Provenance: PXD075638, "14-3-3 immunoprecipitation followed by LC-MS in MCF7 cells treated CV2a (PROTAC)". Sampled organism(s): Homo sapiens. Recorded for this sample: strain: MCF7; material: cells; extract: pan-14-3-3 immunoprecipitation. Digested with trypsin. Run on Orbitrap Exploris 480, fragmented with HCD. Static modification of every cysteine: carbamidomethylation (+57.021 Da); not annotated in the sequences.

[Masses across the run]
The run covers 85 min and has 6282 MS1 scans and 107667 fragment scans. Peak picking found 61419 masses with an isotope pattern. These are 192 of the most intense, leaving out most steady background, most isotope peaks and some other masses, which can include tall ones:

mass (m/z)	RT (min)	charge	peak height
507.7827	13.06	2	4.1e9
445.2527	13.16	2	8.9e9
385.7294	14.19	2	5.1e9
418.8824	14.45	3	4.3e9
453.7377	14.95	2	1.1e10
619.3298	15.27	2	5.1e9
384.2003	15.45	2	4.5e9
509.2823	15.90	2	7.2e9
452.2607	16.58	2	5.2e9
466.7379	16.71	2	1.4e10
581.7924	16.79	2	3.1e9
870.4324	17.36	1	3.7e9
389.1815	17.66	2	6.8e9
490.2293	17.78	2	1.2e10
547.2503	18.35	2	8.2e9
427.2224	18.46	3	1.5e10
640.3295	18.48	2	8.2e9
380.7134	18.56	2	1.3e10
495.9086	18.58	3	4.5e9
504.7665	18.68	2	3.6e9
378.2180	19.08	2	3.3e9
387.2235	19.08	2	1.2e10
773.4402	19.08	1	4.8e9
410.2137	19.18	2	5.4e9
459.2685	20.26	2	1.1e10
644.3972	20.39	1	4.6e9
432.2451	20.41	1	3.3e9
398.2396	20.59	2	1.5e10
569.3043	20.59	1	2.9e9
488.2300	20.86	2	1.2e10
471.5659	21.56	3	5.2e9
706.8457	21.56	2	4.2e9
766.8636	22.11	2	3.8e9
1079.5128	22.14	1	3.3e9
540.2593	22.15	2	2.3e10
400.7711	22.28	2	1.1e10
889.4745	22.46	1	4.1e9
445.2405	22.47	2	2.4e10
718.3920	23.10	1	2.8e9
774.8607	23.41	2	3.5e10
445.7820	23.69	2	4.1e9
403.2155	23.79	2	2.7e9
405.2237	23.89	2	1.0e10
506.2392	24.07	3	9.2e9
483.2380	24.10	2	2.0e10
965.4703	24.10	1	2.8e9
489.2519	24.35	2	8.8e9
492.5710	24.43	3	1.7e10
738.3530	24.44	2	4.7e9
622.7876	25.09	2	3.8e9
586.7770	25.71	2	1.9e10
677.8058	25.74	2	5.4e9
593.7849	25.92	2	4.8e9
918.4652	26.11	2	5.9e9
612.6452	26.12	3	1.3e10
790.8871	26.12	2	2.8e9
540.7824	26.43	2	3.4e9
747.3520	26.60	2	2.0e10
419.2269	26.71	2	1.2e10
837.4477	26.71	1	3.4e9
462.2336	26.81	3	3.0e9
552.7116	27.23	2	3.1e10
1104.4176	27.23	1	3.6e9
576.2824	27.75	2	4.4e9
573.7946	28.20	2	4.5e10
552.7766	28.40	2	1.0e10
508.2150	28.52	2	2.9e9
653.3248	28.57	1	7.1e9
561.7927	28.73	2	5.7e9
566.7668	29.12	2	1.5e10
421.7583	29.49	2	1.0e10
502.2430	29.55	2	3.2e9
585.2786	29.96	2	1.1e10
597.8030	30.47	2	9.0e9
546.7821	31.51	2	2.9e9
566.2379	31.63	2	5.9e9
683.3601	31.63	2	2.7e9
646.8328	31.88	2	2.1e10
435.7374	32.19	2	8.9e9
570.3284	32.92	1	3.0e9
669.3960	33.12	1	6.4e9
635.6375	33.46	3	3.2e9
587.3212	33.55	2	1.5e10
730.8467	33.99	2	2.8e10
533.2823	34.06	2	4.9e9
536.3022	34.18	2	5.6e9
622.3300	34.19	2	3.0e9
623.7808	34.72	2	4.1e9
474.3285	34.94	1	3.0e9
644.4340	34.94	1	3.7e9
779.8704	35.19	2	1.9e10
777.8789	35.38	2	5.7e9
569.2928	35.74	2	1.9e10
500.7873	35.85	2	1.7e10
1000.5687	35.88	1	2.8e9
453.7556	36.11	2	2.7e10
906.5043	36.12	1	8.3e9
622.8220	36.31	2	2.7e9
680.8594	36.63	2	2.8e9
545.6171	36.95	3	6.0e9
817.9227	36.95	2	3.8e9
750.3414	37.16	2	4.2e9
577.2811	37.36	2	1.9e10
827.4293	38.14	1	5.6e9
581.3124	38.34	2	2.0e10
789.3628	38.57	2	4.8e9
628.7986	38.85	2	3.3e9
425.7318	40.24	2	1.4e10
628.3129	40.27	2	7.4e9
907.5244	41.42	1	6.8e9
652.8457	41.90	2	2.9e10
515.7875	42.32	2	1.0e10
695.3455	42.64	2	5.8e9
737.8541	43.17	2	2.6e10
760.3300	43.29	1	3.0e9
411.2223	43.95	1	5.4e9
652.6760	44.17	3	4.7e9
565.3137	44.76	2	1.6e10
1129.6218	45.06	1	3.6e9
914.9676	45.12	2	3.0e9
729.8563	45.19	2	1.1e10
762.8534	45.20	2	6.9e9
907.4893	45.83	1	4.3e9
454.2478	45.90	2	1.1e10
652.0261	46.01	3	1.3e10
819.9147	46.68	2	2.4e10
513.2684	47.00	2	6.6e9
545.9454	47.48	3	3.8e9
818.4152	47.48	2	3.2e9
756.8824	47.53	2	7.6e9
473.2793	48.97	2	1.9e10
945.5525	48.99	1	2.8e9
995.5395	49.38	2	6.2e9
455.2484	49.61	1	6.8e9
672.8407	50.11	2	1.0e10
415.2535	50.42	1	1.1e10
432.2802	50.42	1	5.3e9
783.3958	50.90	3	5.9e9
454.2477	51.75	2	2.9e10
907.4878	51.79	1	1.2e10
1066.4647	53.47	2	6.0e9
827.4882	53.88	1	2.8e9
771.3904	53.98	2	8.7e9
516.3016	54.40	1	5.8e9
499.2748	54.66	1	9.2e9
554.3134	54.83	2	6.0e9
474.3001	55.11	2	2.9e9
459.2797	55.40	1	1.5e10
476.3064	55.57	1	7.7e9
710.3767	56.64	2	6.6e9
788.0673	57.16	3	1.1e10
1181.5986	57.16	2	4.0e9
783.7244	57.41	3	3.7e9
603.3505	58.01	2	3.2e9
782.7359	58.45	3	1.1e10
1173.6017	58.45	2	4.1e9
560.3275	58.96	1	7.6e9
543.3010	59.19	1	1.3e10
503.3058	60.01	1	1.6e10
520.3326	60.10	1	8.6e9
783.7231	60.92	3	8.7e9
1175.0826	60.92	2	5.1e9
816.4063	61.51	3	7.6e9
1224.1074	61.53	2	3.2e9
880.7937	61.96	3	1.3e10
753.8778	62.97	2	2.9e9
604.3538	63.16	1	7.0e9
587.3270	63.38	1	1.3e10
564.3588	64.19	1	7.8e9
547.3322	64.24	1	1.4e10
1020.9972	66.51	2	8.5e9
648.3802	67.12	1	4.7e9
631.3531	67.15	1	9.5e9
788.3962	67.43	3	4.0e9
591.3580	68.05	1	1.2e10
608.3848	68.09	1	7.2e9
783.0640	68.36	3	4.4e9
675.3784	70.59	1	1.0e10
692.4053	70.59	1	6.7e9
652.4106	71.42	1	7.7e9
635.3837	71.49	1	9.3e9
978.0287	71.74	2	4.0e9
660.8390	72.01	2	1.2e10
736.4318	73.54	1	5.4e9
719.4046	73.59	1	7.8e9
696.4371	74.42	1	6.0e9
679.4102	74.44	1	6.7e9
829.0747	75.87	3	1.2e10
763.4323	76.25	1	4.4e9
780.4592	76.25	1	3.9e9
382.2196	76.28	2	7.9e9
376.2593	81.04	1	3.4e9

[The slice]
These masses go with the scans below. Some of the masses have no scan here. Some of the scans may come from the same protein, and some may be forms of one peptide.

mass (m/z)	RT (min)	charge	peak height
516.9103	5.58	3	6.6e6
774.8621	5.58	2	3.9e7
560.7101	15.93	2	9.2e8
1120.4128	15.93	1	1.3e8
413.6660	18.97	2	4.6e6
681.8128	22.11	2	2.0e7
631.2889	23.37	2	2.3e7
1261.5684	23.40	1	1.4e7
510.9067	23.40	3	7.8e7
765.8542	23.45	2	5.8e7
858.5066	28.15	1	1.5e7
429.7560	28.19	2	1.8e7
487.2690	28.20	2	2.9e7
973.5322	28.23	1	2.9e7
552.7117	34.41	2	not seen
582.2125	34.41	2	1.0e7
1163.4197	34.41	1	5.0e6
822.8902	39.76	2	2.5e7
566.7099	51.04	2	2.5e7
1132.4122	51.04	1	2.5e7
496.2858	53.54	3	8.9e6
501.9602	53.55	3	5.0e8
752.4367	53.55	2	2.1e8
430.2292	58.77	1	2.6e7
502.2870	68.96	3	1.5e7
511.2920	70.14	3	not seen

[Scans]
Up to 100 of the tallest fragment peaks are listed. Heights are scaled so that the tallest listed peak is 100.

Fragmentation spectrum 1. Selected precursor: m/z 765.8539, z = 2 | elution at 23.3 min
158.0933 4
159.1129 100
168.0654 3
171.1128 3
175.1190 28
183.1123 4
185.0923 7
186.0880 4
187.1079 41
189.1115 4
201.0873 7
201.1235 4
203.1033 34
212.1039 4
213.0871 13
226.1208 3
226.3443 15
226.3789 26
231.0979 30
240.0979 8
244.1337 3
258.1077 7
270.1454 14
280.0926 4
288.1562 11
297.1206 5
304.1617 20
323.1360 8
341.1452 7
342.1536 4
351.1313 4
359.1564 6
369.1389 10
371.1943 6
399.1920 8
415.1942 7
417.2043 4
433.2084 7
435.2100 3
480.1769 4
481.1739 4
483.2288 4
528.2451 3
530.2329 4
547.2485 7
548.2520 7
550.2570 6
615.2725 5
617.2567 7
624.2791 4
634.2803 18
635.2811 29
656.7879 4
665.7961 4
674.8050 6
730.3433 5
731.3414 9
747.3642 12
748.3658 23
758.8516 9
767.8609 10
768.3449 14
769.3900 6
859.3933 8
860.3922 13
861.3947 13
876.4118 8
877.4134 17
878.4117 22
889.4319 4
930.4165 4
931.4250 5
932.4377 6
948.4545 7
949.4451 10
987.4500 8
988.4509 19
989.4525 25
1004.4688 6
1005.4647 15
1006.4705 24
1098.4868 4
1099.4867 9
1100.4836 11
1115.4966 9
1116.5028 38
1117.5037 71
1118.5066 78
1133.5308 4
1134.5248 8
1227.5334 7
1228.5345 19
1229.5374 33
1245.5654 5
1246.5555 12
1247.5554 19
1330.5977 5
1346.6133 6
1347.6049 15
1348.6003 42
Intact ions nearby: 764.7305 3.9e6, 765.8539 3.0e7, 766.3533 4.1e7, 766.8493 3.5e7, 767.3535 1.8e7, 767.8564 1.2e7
Identified fragments: -
Proposed peptide: no reliable match

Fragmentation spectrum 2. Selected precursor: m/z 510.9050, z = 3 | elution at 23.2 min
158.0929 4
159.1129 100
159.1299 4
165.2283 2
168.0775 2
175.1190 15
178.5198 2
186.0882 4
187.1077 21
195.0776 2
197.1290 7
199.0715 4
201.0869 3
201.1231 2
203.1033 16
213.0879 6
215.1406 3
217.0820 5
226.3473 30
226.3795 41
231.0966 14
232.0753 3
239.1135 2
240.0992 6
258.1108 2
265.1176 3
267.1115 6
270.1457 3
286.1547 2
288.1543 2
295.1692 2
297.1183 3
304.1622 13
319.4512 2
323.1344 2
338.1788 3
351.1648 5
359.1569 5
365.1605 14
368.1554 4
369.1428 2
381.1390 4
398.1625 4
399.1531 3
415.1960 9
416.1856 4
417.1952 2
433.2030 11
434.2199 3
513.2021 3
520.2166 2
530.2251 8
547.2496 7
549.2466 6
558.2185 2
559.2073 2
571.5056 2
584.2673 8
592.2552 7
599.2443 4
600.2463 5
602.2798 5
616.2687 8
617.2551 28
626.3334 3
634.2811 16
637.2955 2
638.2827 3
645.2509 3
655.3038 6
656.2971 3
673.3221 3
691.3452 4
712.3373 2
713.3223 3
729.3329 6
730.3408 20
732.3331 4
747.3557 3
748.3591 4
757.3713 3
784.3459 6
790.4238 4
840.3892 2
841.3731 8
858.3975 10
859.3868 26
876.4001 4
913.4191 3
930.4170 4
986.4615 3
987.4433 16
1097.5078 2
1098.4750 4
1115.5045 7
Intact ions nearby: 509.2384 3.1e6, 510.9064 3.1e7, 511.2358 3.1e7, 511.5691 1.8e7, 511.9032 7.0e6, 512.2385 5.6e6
Identified fragments:
y1 175.1190
y2 304.1622
y3 433.2030
y4 547.2496
y5 634.2811
y6 747.3557
y7 858.3975
y9 986.4615
b2 187.1077
b3 288.1543
b4 417.1952
b6 602.2798
b7 673.3221
b8 784.3459
y1-NH3 158.0929
y2-H2O 286.1547
y3-H2O 415.1960
y3-NH3 416.1856
y4-NH3 530.2251
y4-H2O++ 265.1176
y5-H2O 616.2687
y5-NH3 617.2551
y6-NH3 730.3408
y7-H2O 840.3892
y7-NH3 841.3731
y10-NH3++ 549.2466
y13-H2O++ 713.3223
b3-H2O 270.1457
b6-H2O 584.2673
b7-H2O 655.3038
b7-NH3 656.2971
a2 159.1129
int. QG 186.0882
int. VT 201.1231
int. TE-CO 203.1033
int. TE-H2O 213.0879
int. TE 231.0966
int. GAE[Dehydrated] 240.0992
int. EQ 258.1108
int. TEQ 359.1569
int. QGAE[Dehydrated] 368.1554
Proposed peptide: SVTEQGAE[Dehydrated]LSNEER, 0.65; SVTE[Dehydrated]QGAELSNEER, 0.15
Localization is not certain.

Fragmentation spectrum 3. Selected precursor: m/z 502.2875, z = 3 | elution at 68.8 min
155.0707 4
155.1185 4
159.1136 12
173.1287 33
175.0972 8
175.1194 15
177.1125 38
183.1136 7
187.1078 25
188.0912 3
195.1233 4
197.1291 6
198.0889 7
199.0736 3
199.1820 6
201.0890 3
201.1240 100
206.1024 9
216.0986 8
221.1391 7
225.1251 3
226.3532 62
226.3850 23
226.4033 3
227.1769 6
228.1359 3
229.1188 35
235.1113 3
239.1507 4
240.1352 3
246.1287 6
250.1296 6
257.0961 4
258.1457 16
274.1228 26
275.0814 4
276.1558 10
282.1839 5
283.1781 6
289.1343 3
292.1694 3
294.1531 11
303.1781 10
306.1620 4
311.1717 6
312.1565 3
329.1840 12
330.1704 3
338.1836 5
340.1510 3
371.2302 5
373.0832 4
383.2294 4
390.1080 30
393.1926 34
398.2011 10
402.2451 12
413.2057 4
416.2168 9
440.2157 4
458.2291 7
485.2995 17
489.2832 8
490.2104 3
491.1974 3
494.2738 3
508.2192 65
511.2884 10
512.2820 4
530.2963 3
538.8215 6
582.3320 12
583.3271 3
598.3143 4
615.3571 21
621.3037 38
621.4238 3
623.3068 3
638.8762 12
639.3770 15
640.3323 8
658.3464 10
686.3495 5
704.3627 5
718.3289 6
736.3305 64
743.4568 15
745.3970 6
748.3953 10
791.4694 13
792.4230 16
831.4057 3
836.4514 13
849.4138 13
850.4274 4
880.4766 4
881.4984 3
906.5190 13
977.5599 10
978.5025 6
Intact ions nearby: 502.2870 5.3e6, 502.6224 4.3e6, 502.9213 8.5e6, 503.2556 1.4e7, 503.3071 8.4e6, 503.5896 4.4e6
Identified fragments:
y1 175.1194
y3 303.1781
y4 402.2451
y6 615.3571
y7 743.4568
y8 906.5190
y9 977.5599
y9++ 489.2832
y10++ 538.8215
y11++ 582.3320
y12++ 638.8762
b2 229.1188
y10-NH3++ 530.2963
a2 201.1240
int. VGA 228.1359
int. SVA-H2O 240.1352
int. SVA 258.1457
int. LSVA 371.2302
y12++ iso1 639.3770
Proposed peptide: N[Deamidated]LLSVAYKNVVGAR, 0.95

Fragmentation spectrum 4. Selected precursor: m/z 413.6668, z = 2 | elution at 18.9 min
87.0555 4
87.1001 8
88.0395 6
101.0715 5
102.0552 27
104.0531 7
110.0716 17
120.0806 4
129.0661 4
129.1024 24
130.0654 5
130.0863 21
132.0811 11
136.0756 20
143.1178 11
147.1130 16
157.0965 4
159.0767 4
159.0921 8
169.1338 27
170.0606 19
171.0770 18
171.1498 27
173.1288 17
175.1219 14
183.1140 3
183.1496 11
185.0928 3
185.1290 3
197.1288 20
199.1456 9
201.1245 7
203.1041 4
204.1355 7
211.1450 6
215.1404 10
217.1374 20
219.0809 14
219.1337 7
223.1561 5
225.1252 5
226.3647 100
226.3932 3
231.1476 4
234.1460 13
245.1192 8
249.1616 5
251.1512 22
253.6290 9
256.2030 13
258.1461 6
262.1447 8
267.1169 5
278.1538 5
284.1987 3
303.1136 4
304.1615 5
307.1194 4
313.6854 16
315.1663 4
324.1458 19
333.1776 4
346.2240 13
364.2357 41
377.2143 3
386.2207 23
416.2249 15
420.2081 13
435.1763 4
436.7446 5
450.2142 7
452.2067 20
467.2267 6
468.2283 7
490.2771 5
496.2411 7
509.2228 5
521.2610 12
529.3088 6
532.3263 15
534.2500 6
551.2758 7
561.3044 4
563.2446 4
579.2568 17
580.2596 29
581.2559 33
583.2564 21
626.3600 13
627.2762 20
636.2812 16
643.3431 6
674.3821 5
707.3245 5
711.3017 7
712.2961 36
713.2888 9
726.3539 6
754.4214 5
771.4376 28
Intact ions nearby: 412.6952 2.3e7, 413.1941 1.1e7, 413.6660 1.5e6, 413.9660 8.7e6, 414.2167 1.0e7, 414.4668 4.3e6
Identified fragments:
y1 147.1130
y2 278.1538
y4 509.2228
y5 580.2596
y6 711.3017
y1-H2O 129.1024
y1-NH3 130.0863
a1 88.0395
a2 219.0809
Imm-M 104.0531
Proposed peptide: DMAACMK, 0.75

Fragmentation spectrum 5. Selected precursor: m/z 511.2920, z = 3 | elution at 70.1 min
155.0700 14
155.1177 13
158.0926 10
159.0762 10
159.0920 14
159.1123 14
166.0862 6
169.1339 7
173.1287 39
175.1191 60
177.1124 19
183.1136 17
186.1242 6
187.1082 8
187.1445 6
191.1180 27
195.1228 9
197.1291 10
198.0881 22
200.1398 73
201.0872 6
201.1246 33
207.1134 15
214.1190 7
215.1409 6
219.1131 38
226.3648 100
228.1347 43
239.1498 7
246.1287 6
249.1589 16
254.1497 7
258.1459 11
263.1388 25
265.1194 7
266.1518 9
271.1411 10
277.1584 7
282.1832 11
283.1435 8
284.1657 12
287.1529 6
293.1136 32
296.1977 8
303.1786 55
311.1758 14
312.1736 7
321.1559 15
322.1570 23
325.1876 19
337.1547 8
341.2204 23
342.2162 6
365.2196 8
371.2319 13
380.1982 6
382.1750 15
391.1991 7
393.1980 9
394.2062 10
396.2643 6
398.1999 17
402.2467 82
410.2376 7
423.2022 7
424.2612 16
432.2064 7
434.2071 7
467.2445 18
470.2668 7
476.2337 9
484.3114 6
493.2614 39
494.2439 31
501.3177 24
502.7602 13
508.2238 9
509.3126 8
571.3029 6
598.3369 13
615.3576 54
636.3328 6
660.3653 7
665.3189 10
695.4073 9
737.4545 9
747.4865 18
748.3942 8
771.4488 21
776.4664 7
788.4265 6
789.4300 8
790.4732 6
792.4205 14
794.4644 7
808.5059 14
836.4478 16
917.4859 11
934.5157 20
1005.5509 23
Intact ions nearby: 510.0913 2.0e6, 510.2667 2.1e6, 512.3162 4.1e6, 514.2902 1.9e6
Compared with scan 3, the neutral mass is about 27.01 Da heavier. Recurring here: that scan's y1, y3, y4 and y6.
Identified fragments:
y1 175.1191
y3 303.1786
y4 402.2467
y5 501.3177
y6 615.3576
y7 771.4488
y8 934.5157
y9 1005.5509
b2 228.1347
b3 341.2204
y1-NH3 158.0926
y6-NH3 598.3369
y8-NH3 917.4859
b4-H2O 410.2376
b5-H2O 509.3126
a2 200.1398
int. SVA 258.1459
int. LSVA 371.2319
int. AYK[Formyl] 391.1991
int. YK[Formyl]N 434.2071
Proposed peptide: NLLSVAYK[Formyl]NVVGAR, 0.90

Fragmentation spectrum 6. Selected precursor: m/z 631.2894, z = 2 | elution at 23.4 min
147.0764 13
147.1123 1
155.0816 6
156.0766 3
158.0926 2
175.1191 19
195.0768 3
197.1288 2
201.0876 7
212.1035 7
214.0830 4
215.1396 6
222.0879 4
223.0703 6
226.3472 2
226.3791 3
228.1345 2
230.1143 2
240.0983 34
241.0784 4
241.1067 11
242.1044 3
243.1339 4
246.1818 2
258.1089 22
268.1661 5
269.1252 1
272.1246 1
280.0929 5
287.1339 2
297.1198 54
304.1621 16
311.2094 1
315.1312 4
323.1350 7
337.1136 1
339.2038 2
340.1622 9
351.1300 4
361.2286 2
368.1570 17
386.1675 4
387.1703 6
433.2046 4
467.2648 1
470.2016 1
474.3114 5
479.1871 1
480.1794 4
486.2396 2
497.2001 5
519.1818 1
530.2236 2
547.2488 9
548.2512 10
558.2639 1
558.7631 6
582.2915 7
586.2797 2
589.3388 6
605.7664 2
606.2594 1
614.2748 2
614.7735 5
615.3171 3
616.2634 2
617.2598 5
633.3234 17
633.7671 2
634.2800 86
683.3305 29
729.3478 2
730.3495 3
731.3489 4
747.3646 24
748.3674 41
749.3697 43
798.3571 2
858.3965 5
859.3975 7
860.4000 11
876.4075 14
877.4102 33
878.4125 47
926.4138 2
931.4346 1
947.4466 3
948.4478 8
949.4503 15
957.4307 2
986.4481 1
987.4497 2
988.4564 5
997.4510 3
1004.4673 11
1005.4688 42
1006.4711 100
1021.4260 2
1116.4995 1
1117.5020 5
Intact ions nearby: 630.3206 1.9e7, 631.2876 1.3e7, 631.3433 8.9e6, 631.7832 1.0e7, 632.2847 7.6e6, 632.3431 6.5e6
Identified fragments:
y1 175.1191
y2 304.1621
y3 433.2046
y4 547.2488
y5 634.2800
y6 747.3646
y7 876.4075
y8 947.4466
y9 1004.4673
b2 258.1089
b3 315.1312
b4 386.1675
y1-NH3 158.0926
y4-NH3 530.2236
y5-H2O 616.2634
y5-NH3 617.2598
y6-H2O 729.3478
y7-H2O 858.3965
y9-H2O 986.4481
b2-H2O 240.0983
b3-H2O 297.1198
b4-H2O 368.1570
b5-H2O 497.2001
a2 230.1143
a3 287.1339
Proposed peptide: EQGAELSNEER, 0.99

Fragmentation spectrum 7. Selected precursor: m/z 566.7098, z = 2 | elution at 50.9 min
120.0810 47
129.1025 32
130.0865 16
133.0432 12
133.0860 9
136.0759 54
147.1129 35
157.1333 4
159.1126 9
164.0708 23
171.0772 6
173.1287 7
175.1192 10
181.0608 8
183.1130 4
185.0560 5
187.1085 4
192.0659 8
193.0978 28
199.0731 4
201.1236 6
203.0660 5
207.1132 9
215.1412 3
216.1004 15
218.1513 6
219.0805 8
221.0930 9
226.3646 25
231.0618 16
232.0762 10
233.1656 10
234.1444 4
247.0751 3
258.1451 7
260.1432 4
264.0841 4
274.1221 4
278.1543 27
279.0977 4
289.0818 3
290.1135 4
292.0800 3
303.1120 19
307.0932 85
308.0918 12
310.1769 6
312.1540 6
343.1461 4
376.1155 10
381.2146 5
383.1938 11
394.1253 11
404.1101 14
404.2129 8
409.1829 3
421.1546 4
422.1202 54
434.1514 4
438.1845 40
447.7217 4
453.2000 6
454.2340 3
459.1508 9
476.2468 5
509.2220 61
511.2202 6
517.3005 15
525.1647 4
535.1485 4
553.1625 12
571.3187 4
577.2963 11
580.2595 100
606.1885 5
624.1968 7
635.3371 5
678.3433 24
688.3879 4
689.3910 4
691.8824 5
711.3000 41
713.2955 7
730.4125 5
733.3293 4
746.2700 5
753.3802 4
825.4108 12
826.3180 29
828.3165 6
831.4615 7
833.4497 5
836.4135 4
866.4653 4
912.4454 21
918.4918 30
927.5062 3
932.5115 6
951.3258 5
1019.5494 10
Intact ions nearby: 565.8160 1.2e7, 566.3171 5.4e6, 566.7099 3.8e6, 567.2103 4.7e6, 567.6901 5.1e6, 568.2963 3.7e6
Identified fragments:
y1 147.1129
y2 278.1543
y3 438.1845
y4 509.2220
y5 580.2595
y6 711.3000
b1 192.0659
b2 307.0932
b3 422.1202
b4 553.1625
b5 624.1968
y1-H2O 129.1025
y1-NH3 130.0865
y2-H2O 260.1432
y3-NH3 421.1546
b2-H2O 289.0818
b3-H2O 404.1101
b4-H2O 535.1485
b5-H2O 606.1885
a1 164.0708
a2 279.0977
a3 394.1253
a4 525.1647
int. DD-CO 203.0660
int. DM-CO 219.0805
int. DD 231.0618
int. AC 232.0762
int. DM 247.0751
int. CM-CO 264.0841
int. MAA 274.1221
int. CM 292.0800
int. AAC 303.1120
int. MAAC 434.1514
Imm-C(cam) 133.0432
Imm-Y 136.0759
Proposed peptide: [Formyl]-YDDMAACMK, 0.85

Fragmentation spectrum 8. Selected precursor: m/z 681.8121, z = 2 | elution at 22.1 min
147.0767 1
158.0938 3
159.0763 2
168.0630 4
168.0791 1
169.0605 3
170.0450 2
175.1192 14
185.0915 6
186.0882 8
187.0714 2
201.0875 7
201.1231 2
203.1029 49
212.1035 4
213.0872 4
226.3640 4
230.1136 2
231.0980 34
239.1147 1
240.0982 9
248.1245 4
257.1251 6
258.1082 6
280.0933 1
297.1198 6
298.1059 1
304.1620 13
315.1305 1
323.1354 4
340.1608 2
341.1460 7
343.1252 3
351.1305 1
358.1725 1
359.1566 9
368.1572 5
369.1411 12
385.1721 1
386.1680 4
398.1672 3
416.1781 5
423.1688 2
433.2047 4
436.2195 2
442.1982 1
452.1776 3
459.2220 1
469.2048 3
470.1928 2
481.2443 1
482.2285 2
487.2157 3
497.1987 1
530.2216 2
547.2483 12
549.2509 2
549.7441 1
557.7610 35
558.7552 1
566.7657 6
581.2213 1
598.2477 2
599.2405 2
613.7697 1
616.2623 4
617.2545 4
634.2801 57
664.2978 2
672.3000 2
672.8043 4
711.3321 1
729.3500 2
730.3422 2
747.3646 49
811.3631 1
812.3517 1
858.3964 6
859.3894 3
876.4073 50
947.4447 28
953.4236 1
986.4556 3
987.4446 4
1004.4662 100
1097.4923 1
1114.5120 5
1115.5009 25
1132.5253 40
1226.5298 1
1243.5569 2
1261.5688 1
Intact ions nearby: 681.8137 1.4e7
Against scan 6, the neutral mass is about 101.05 Da heavier. The peaks in common include scan 6's y2, y3, y4, y5, y6, y7, y8 and y9. Moved by the same mass: scan 6's b2 to 359.1566 (b3 here), b3 to 416.1781 (b4 here), b4 to 487.2157 (b5 here).
Identified fragments:
y1 175.1192
y2 304.1620
y3 433.2047
y4 547.2483
y5 634.2801
y6 747.3646
y7 876.4073
y8 947.4447
y9 1004.4662
y10 1132.5253
y10++ 566.7657
y11 1261.5688
b2 231.0980
b3 359.1566
b4 416.1781
b5 487.2157
b6 616.2623
b7 729.3500
y1-NH3 158.0938
y4-NH3 530.2216
y5-NH3 617.2545
y6-NH3 730.3422
y7-H2O 858.3964
y9-H2O 986.4556
y9-NH3 987.4446
y10-H2O 1114.5120
y10-NH3 1115.5009
y10-H2O++ 557.7610
y11-H2O 1243.5569
b2-H2O 213.0872
b3-H2O 341.1460
b4-H2O 398.1672
b5-H2O 469.2048
b5-NH3 470.1928
b6-H2O 598.2477
b7-H2O 711.3321
a2 203.1029
a5 459.2220
parent-H2O++ 672.8043
int. QG 186.0882
int. AE 201.0875
int. LS 201.1231
int. EQ-CO 230.1136
int. EQ-H2O 240.0982
int. QGA 257.1251
int. EQ 258.1082
int. EQG-H2O 297.1198
int. EQG 315.1305
int. EQGA 386.1680
Proposed peptide: TEQGAELSNEER, 0.99

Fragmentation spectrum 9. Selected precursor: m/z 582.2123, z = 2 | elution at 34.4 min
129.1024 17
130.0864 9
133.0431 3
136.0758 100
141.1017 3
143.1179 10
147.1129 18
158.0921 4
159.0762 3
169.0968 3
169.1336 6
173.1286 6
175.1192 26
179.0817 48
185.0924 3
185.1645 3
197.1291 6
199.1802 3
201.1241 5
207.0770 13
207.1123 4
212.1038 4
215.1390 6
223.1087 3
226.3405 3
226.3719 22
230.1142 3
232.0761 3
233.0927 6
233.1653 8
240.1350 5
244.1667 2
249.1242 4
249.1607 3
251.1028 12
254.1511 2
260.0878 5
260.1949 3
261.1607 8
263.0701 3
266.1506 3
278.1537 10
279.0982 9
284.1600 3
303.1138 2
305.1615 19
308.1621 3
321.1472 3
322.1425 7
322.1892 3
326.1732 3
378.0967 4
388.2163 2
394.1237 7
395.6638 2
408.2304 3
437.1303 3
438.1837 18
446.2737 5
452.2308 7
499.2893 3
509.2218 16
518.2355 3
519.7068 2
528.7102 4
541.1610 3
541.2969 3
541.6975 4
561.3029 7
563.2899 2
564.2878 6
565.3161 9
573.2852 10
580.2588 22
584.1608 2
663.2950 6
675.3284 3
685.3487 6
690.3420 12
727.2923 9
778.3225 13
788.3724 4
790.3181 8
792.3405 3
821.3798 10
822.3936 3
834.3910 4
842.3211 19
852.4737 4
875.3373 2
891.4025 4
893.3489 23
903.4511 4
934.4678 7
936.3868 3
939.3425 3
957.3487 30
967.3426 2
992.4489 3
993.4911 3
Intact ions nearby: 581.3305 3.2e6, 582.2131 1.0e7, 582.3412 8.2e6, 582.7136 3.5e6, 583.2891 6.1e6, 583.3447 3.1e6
Compared with scan 7, the neutral mass is about 31.01 Da heavier. The peaks in common include scan 7's y1, y2, y3, y4 and y5. Moved by the same mass: that scan's b4 to 584.1608.
Identified fragments:
y1 147.1129
y2 278.1537
y3 438.1837
y4 509.2218
y5 580.2588
y6 727.2923
y7 842.3211
y8 957.3487
b1 207.0770
b3 437.1303
b4 584.1608
y1-H2O 129.1024
y1-NH3 130.0864
y6-CH4SO 663.2950
y7-CH4SO 778.3225
y8-CH4SO 893.3489
y8-H2O 939.3425
a1 179.0817
int. AC 232.0761
int. DM[Oxidation] 263.0701
int. AAC 303.1138
int. DDM[Oxidation] 378.0967
Imm-C(cam) 133.0431
Imm-Y 136.0758
Proposed peptide: [Carbamyl]-YDDM[Oxidation]AACMK, 0.85

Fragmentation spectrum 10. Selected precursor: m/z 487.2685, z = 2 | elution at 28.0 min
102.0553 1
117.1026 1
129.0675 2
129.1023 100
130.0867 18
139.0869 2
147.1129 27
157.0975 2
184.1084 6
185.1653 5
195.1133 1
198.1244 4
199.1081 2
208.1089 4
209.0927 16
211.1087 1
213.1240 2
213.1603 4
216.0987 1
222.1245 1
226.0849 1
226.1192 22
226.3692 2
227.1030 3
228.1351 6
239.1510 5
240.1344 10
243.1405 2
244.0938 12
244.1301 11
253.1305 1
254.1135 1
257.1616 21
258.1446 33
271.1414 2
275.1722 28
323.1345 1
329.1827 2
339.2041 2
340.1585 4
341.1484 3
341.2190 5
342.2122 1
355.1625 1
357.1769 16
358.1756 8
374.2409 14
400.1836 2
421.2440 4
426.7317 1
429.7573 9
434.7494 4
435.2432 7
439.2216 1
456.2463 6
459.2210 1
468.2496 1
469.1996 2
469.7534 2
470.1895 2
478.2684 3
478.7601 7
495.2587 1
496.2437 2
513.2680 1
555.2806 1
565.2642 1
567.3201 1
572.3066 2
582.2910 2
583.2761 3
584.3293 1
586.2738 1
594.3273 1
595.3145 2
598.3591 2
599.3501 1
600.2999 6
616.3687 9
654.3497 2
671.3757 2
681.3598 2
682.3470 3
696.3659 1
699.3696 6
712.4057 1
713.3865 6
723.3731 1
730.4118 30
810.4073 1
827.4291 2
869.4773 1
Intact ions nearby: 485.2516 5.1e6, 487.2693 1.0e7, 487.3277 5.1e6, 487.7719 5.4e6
Identified fragments:
y1 147.1129
y2 275.1722
y3 374.2409
y5 616.3687
y6 730.4118
y7++ 429.7573
b2 244.1301
b3 358.1756
b5 600.2999
b6 699.3696
b7 827.4291
y1-H2O 129.1023
y1-NH3 130.0867
y2-H2O 257.1616
y2-NH3 258.1446
y5-H2O 598.3591
y6-H2O 712.4057
y6-NH3 713.3865
y7-NH3++ 421.2440
b2-H2O 226.1192
b2-NH3 227.1030
b3-NH3 341.1484
b4-NH3 470.1895
b5-H2O 582.2910
b5-NH3 583.2761
b6-H2O 681.3598
b6-NH3 682.3470
b7-NH3 810.4073
a5 572.3066
a6 671.3757
parent-H2O++ 478.2684
parent-NH3++ 478.7601
int. LV-CO 185.1653
int. LV 213.1603
int. NE-CO 216.0987
int. NE-H2O 226.0849
int. VQ 228.1351
int. NE 244.0938
int. LVQ 341.2190
int. NEL 357.1769
int. NELV 456.2463
Imm-E 102.0553
Proposed peptide: DKNELVQK, 0.99

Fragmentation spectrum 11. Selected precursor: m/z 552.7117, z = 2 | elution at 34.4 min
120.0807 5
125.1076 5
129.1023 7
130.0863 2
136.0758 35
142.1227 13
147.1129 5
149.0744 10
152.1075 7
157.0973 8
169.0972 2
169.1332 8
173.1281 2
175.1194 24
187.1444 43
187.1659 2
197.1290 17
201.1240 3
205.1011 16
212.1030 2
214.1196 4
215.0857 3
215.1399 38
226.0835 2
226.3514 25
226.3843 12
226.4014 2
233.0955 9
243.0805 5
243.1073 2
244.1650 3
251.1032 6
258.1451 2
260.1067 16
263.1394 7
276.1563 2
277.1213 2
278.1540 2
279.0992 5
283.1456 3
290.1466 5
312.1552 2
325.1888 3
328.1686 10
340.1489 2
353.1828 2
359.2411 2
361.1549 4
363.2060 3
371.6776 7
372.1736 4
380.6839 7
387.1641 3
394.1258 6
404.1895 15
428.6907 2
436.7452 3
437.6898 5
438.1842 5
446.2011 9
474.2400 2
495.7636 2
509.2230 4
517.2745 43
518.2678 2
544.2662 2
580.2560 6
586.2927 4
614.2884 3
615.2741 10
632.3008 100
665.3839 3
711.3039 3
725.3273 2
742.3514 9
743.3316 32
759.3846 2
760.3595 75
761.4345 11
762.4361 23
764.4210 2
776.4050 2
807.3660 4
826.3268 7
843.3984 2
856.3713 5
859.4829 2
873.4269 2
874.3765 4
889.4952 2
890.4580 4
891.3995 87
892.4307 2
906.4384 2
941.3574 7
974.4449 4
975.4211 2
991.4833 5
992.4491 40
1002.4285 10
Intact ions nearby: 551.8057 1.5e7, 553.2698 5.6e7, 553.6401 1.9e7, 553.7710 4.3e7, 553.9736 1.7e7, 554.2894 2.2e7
Compared with scan 7, the neutral mass is about 28.00 Da lighter. The peaks in common include that scan's y1, y2, y3, y4, y5 and y6. Moved by the same mass: that scan's b2 to 279.0992, b3 to 394.1258.
Identified fragments:
y1 147.1129
y2 278.1540
y3 438.1842
y4 509.2230
y5 580.2560
y6 711.3039
y7 826.3268
y8 941.3574
b2 279.0992
b3 394.1258
y1-H2O 129.1023
y1-NH3 130.0863
a2 251.1032
Imm-Y 136.0758
Proposed peptide: YDDMAACMK, 0.90

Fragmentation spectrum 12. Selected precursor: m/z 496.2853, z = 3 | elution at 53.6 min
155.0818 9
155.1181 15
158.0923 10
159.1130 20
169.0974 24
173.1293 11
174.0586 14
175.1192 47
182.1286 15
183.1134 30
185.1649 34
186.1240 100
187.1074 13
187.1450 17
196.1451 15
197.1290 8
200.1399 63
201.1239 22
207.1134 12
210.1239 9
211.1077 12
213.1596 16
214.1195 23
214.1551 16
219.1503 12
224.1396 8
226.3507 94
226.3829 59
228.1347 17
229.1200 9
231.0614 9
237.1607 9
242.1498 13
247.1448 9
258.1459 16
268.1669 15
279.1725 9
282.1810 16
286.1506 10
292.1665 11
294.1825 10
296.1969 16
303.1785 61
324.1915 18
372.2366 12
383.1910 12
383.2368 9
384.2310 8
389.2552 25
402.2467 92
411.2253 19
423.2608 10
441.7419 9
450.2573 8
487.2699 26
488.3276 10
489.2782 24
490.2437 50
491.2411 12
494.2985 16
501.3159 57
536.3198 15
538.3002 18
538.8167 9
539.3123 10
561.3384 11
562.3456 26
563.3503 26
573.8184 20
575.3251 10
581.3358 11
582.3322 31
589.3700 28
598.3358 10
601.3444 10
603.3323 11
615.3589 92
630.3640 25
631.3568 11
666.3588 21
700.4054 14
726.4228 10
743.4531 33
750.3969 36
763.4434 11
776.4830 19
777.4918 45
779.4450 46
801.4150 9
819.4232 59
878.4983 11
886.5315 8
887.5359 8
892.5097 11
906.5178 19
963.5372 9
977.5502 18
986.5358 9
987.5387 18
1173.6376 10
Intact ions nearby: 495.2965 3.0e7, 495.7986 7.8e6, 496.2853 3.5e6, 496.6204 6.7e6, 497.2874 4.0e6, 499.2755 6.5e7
Identified fragments: -
Proposed peptide: no confident match

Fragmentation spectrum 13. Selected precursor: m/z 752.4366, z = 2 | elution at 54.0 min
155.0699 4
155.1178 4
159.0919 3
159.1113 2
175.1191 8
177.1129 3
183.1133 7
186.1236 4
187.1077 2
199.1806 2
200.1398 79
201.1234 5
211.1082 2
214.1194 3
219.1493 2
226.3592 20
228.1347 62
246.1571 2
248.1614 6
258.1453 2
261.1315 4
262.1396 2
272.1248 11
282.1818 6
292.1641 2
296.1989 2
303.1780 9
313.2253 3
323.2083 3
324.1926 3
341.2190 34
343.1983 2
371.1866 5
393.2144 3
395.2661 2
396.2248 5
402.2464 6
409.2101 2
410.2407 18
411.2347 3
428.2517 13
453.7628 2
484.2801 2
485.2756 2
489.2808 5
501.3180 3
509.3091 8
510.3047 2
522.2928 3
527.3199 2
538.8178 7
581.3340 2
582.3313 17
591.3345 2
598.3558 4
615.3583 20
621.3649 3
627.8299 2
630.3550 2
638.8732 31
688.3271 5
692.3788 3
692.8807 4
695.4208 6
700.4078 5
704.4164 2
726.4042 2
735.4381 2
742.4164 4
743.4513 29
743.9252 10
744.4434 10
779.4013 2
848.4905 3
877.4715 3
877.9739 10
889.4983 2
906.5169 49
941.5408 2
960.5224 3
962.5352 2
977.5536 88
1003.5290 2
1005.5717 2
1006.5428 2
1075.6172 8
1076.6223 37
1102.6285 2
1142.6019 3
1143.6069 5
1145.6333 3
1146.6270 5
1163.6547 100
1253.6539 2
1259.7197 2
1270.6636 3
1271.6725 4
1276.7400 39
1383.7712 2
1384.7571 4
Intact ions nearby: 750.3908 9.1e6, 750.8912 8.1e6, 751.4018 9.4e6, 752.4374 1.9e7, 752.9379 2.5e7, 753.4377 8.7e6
Relative to scan 3, this peptide measures about 0.98 Da lighter. The peaks in common include that scan's y6, y7, y8, y9, y9++, y10++, y11++ and y12++. Shifted by that mass: that scan's b2 to 228.1347.
Identified fragments:
y1 175.1191
y2 246.1571
y3 303.1780
y4 402.2464
y5 501.3180
y6 615.3583
y7 743.4513
y8 906.5169
y8++ 453.7628
y9 977.5536
y9++ 489.2808
y10 1076.6223
y10++ 538.8178
y11 1163.6547
y11++ 582.3313
y12 1276.7400
y12++ 638.8732
y13++ 695.4208
b2 228.1347
b3 341.2190
b4 428.2517
b5 527.3199
b6 598.3558
b10 1102.6285
y9-NH3 960.5224
y11-NH3 1146.6270
y12-NH3 1259.7197
y12-NH3++ 630.3550
b2-NH3 211.1082
b3-H2O 323.2083
b3-NH3 324.1926
b4-H2O 410.2407
b5-H2O 509.3091
b6-NH3 581.3340
a2 200.1398
a3 313.2253
parent-NH3++ 743.9252
int. SV-CO 159.1113
int. LS-H2O 183.1133
int. NV-CO 186.1236
int. SV 187.1077
int. LS 201.1234
int. NV 214.1194
int. SVA 258.1453
int. YK 292.1641
Proposed peptide: NLLSVAYKNVVGAR, 0.99

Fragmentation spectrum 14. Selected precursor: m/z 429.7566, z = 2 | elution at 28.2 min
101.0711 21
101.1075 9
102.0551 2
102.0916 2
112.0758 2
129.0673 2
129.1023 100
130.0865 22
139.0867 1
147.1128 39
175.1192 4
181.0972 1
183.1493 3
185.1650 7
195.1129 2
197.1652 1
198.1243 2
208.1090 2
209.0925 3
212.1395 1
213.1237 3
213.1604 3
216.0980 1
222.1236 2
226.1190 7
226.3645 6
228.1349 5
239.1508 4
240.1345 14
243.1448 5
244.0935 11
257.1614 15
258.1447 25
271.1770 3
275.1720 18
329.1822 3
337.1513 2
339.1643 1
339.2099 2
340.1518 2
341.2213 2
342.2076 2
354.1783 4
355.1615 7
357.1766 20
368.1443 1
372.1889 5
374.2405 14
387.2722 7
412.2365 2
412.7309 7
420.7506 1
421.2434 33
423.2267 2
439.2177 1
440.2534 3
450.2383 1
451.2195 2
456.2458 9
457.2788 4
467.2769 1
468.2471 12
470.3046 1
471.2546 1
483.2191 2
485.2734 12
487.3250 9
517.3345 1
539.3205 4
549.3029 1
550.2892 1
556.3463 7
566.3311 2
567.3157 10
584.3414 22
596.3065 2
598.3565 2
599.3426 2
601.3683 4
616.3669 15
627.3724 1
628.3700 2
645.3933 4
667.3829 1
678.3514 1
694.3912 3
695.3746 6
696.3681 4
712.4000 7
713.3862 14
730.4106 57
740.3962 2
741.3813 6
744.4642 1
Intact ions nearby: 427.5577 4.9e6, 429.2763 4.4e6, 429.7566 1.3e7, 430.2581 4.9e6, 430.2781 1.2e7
Against scan 10, this peptide measures about 115.02 Da lighter. Shared peaks include that scan's y1, y2, y3, y5 and y6. Moved by the same mass: that scan's b3 to 243.1448 (b2 here), b5 to 485.2734 (b4 here), b6 to 584.3414 (b5 here), b7 to 712.4000 (b6 here).
Identified fragments:
y1 147.1128
y2 275.1720
y3 374.2405
y4 487.3250
y5 616.3669
y6 730.4106
b2 243.1448
b3 372.1889
b4 485.2734
b5 584.3414
b6 712.4000
y1-H2O 129.1023
y1-NH3 130.0865
y2-H2O 257.1614
y2-NH3 258.1447
y5-H2O 598.3565
y5-NH3 599.3426
y6-NH3 713.3862
b2-NH3 226.1190
b3-H2O 354.1783
b3-NH3 355.1615
b4-NH3 468.2471
b5-H2O 566.3311
b5-NH3 567.3157
b6-H2O 694.3912
b6-NH3 695.3746
a1 101.1075
a4 457.2788
a5 556.3463
parent-H2O++ 420.7506
parent-NH3++ 421.2434
int. LV-CO 185.1650
int. LV 213.1604
int. NE-CO 216.0980
int. VQ 228.1349
int. NE 244.0935
int. NEL-H2O 339.1643
int. LVQ 341.2213
int. NEL 357.1766
int. NELV 456.2458
Imm-Q 101.0711
Imm-E 102.0551
Proposed peptide: KNELVQK, 0.99

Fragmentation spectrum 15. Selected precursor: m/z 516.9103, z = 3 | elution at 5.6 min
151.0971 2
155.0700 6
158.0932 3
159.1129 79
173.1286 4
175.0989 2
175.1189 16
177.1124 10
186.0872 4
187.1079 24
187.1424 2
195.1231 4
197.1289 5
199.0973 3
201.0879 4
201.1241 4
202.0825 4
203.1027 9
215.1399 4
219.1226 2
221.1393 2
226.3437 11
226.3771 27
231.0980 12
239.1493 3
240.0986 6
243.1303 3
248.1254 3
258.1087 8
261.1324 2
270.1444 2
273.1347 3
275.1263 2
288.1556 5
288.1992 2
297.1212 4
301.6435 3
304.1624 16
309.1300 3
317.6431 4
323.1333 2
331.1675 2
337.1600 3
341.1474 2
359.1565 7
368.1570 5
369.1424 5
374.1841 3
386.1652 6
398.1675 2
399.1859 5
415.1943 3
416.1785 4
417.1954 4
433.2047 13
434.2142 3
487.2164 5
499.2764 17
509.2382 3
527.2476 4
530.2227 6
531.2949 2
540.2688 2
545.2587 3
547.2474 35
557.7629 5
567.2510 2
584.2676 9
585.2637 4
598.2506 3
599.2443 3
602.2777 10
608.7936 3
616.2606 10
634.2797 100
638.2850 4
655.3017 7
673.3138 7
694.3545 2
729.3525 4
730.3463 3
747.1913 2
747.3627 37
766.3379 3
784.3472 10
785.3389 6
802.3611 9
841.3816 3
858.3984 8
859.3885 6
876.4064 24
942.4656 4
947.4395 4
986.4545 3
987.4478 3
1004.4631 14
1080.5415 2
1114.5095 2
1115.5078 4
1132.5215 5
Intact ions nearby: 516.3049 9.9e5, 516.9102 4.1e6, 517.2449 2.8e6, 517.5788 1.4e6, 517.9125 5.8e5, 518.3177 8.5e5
Compared with scan 8, this peptide measures about 186.10 Da heavier. Shared peaks include scan 8's y3, y4, y5, y6, y7, y8, y9 and y10. Shifted by that mass: that scan's b2 to 417.1954 (b4 here), b3 to 545.2587 (b5 here), b4 to 602.2777 (b6 here), b5 to 673.3138 (b7 here), b6 to 802.3611 (b8 here).
Identified fragments:
y1 175.1189
y2 304.1624
y3 433.2047
y4 547.2474
y5 634.2797
y5++ 317.6431
y6 747.3627
y6++ 374.1841
y7 876.4064
y8 947.4395
y9 1004.4631
y10 1132.5215
b2 187.1079
b3 288.1556
b4 417.1954
b5 545.2587
b6 602.2777
b7 673.3138
b8 802.3611
y1-NH3 158.0932
y3-H2O 415.1943
y3-NH3 416.1785
y4-NH3 530.2227
y5-NH3++ 309.1300
y6-H2O 729.3525
y7-H2O 858.3984
y9-H2O 986.4545
y10-H2O 1114.5095
y10-H2O++ 557.7629
b3-H2O 270.1444
b4-H2O 399.1859
b5-H2O 527.2476
b6-H2O 584.2676
b7-H2O 655.3017
b8-H2O 784.3472
a2 159.1129
int. VT-CO 173.1286
int. QG 186.0872
int. AE 201.0879
int. VT 201.1241
int. SN 202.0825
int. TE-CO 203.1027
int. TE 231.0980
int. EQ-H2O 240.0986
int. EQ 258.1087
int. TEQ-H2O 341.1474
int. TEQ 359.1565
int. EQGA 386.1652
Proposed peptide: SVTEQGAELSNEER, 0.99

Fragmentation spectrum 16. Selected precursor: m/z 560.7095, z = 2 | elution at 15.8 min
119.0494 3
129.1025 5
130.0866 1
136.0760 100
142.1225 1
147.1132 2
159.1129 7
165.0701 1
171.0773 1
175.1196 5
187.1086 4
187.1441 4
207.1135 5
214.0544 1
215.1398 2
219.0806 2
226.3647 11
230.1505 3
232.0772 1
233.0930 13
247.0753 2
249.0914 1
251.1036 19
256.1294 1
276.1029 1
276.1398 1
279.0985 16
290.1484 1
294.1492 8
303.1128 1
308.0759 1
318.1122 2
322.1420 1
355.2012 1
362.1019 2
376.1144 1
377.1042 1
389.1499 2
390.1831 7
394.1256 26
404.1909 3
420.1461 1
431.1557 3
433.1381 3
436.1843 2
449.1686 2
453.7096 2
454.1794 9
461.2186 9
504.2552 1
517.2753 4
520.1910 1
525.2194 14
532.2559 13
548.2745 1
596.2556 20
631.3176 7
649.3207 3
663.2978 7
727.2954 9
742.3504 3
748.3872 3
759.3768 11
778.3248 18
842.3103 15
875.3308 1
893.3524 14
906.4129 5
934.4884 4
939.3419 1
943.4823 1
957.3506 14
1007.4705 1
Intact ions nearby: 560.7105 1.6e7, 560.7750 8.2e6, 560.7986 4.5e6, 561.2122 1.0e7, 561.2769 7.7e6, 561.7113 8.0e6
Against scan 11, this peptide measures about 16.00 Da heavier. Shared peaks include scan 11's b2, b3 and y1. Moved by the same mass: that scan's y2 to 294.1492, y3 to 454.1794, y4 to 525.2194, y5 to 596.2556, y6 to 727.2954.
Identified fragments:
y1 147.1132
y2 294.1492
y3 454.1794
y4 525.2194
y5 596.2556
y6 727.2954
y8 957.3506
b2 279.0985
b3 394.1256
y1-H2O 129.1025
y1-NH3 130.0866
y2-CH4SO 230.1505
y2-H2O 276.1398
y3-CH4SO 390.1831
y4-CH4SO 461.2186
y5-CH4SO 532.2559
y6-CH4SO 663.2978
y7-CH4SO 778.3248
y8-CH4SO 893.3524
y8-H2O 939.3419
b3-H2O 376.1144
a2 251.1036
int. DM-CO 219.0806
int. AC 232.0772
int. DM 247.0753
int. AAC 303.1128
int. CM[Oxidation] 308.0759
int. DMA 318.1122
int. DDM 362.1019
int. DMAA 389.1499
int. DDMA 433.1381
Imm-Y 136.0760
Proposed peptide: YDDMAACM[Oxidation]K, 0.99
Probable co-eluting peptide: ITM[Oxidation]QNLNDR/2 at m/z 560.77, with y1 175.1196, b2 215.1398, y2 290.1484, y3 404.1909, y4 517.2753, y5 631.3176, y6 759.3768, y7 906.4129

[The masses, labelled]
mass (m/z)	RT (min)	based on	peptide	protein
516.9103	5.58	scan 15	SVTEQGAELSNEER	YWHAZ
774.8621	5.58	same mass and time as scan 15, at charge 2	SVTEQGAELSNEER	YWHAZ
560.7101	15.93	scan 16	YDDMAACM[Oxidation]K	YWHAZ
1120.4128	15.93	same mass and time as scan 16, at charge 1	YDDMAACM[Oxidation]K	YWHAZ
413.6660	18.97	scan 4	DMAACMK (uncertain)	YWHAZ, if the peptide is right
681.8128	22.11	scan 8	TEQGAELSNEER	YWHAZ (or a close relative)
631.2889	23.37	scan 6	EQGAELSNEER	YWHAZ (or a close relative)
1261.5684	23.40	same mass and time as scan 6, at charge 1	EQGAELSNEER	YWHAZ (or a close relative)
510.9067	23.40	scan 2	SVTEQGAE[Dehydrated]LSNEER (uncertain)	YWHAZ, if the peptide is right
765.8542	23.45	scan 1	unassigned	-
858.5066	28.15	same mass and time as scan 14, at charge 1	KNELVQK	YWHAZ (or a close relative)
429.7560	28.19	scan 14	KNELVQK	YWHAZ (or a close relative)
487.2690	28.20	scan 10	DKNELVQK	YWHAZ
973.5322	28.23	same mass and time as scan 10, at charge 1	DKNELVQK	YWHAZ
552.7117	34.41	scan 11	YDDMAACMK	YWHAZ
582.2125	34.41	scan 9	[Carbamyl]-YDDM[Oxidation]AACMK	YWHAZ
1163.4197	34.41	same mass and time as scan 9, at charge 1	[Carbamyl]-YDDM[Oxidation]AACMK	YWHAZ
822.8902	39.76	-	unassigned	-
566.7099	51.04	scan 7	[Formyl]-YDDMAACMK	YWHAZ
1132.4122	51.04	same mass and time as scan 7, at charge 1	[Formyl]-YDDMAACMK	YWHAZ
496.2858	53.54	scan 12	unassigned	-
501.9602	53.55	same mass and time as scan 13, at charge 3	NLLSVAYKNVVGAR	YWHAZ (or a close relative)
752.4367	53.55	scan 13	NLLSVAYKNVVGAR	YWHAZ (or a close relative)
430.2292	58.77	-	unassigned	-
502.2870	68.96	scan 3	N[Deamidated]LLSVAYKNVVGAR	YWHAZ (or a close relative)
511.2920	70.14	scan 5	NLLSVAYK[Formyl]NVVGAR	YWHAZ (or a close relative)

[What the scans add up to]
- Scans 3, 5, 6, 7, 8, 9, 10, 11, 13, 14, 15 and 16: 7 peptides of 14-3-3 protein zeta/delta (YWHAZ, P63104). These scans cover residues 2-9 and 19-55 of its 245 residues. 4 of the peptides could also come from a close relative. Scans 2 and 4 may belong here too.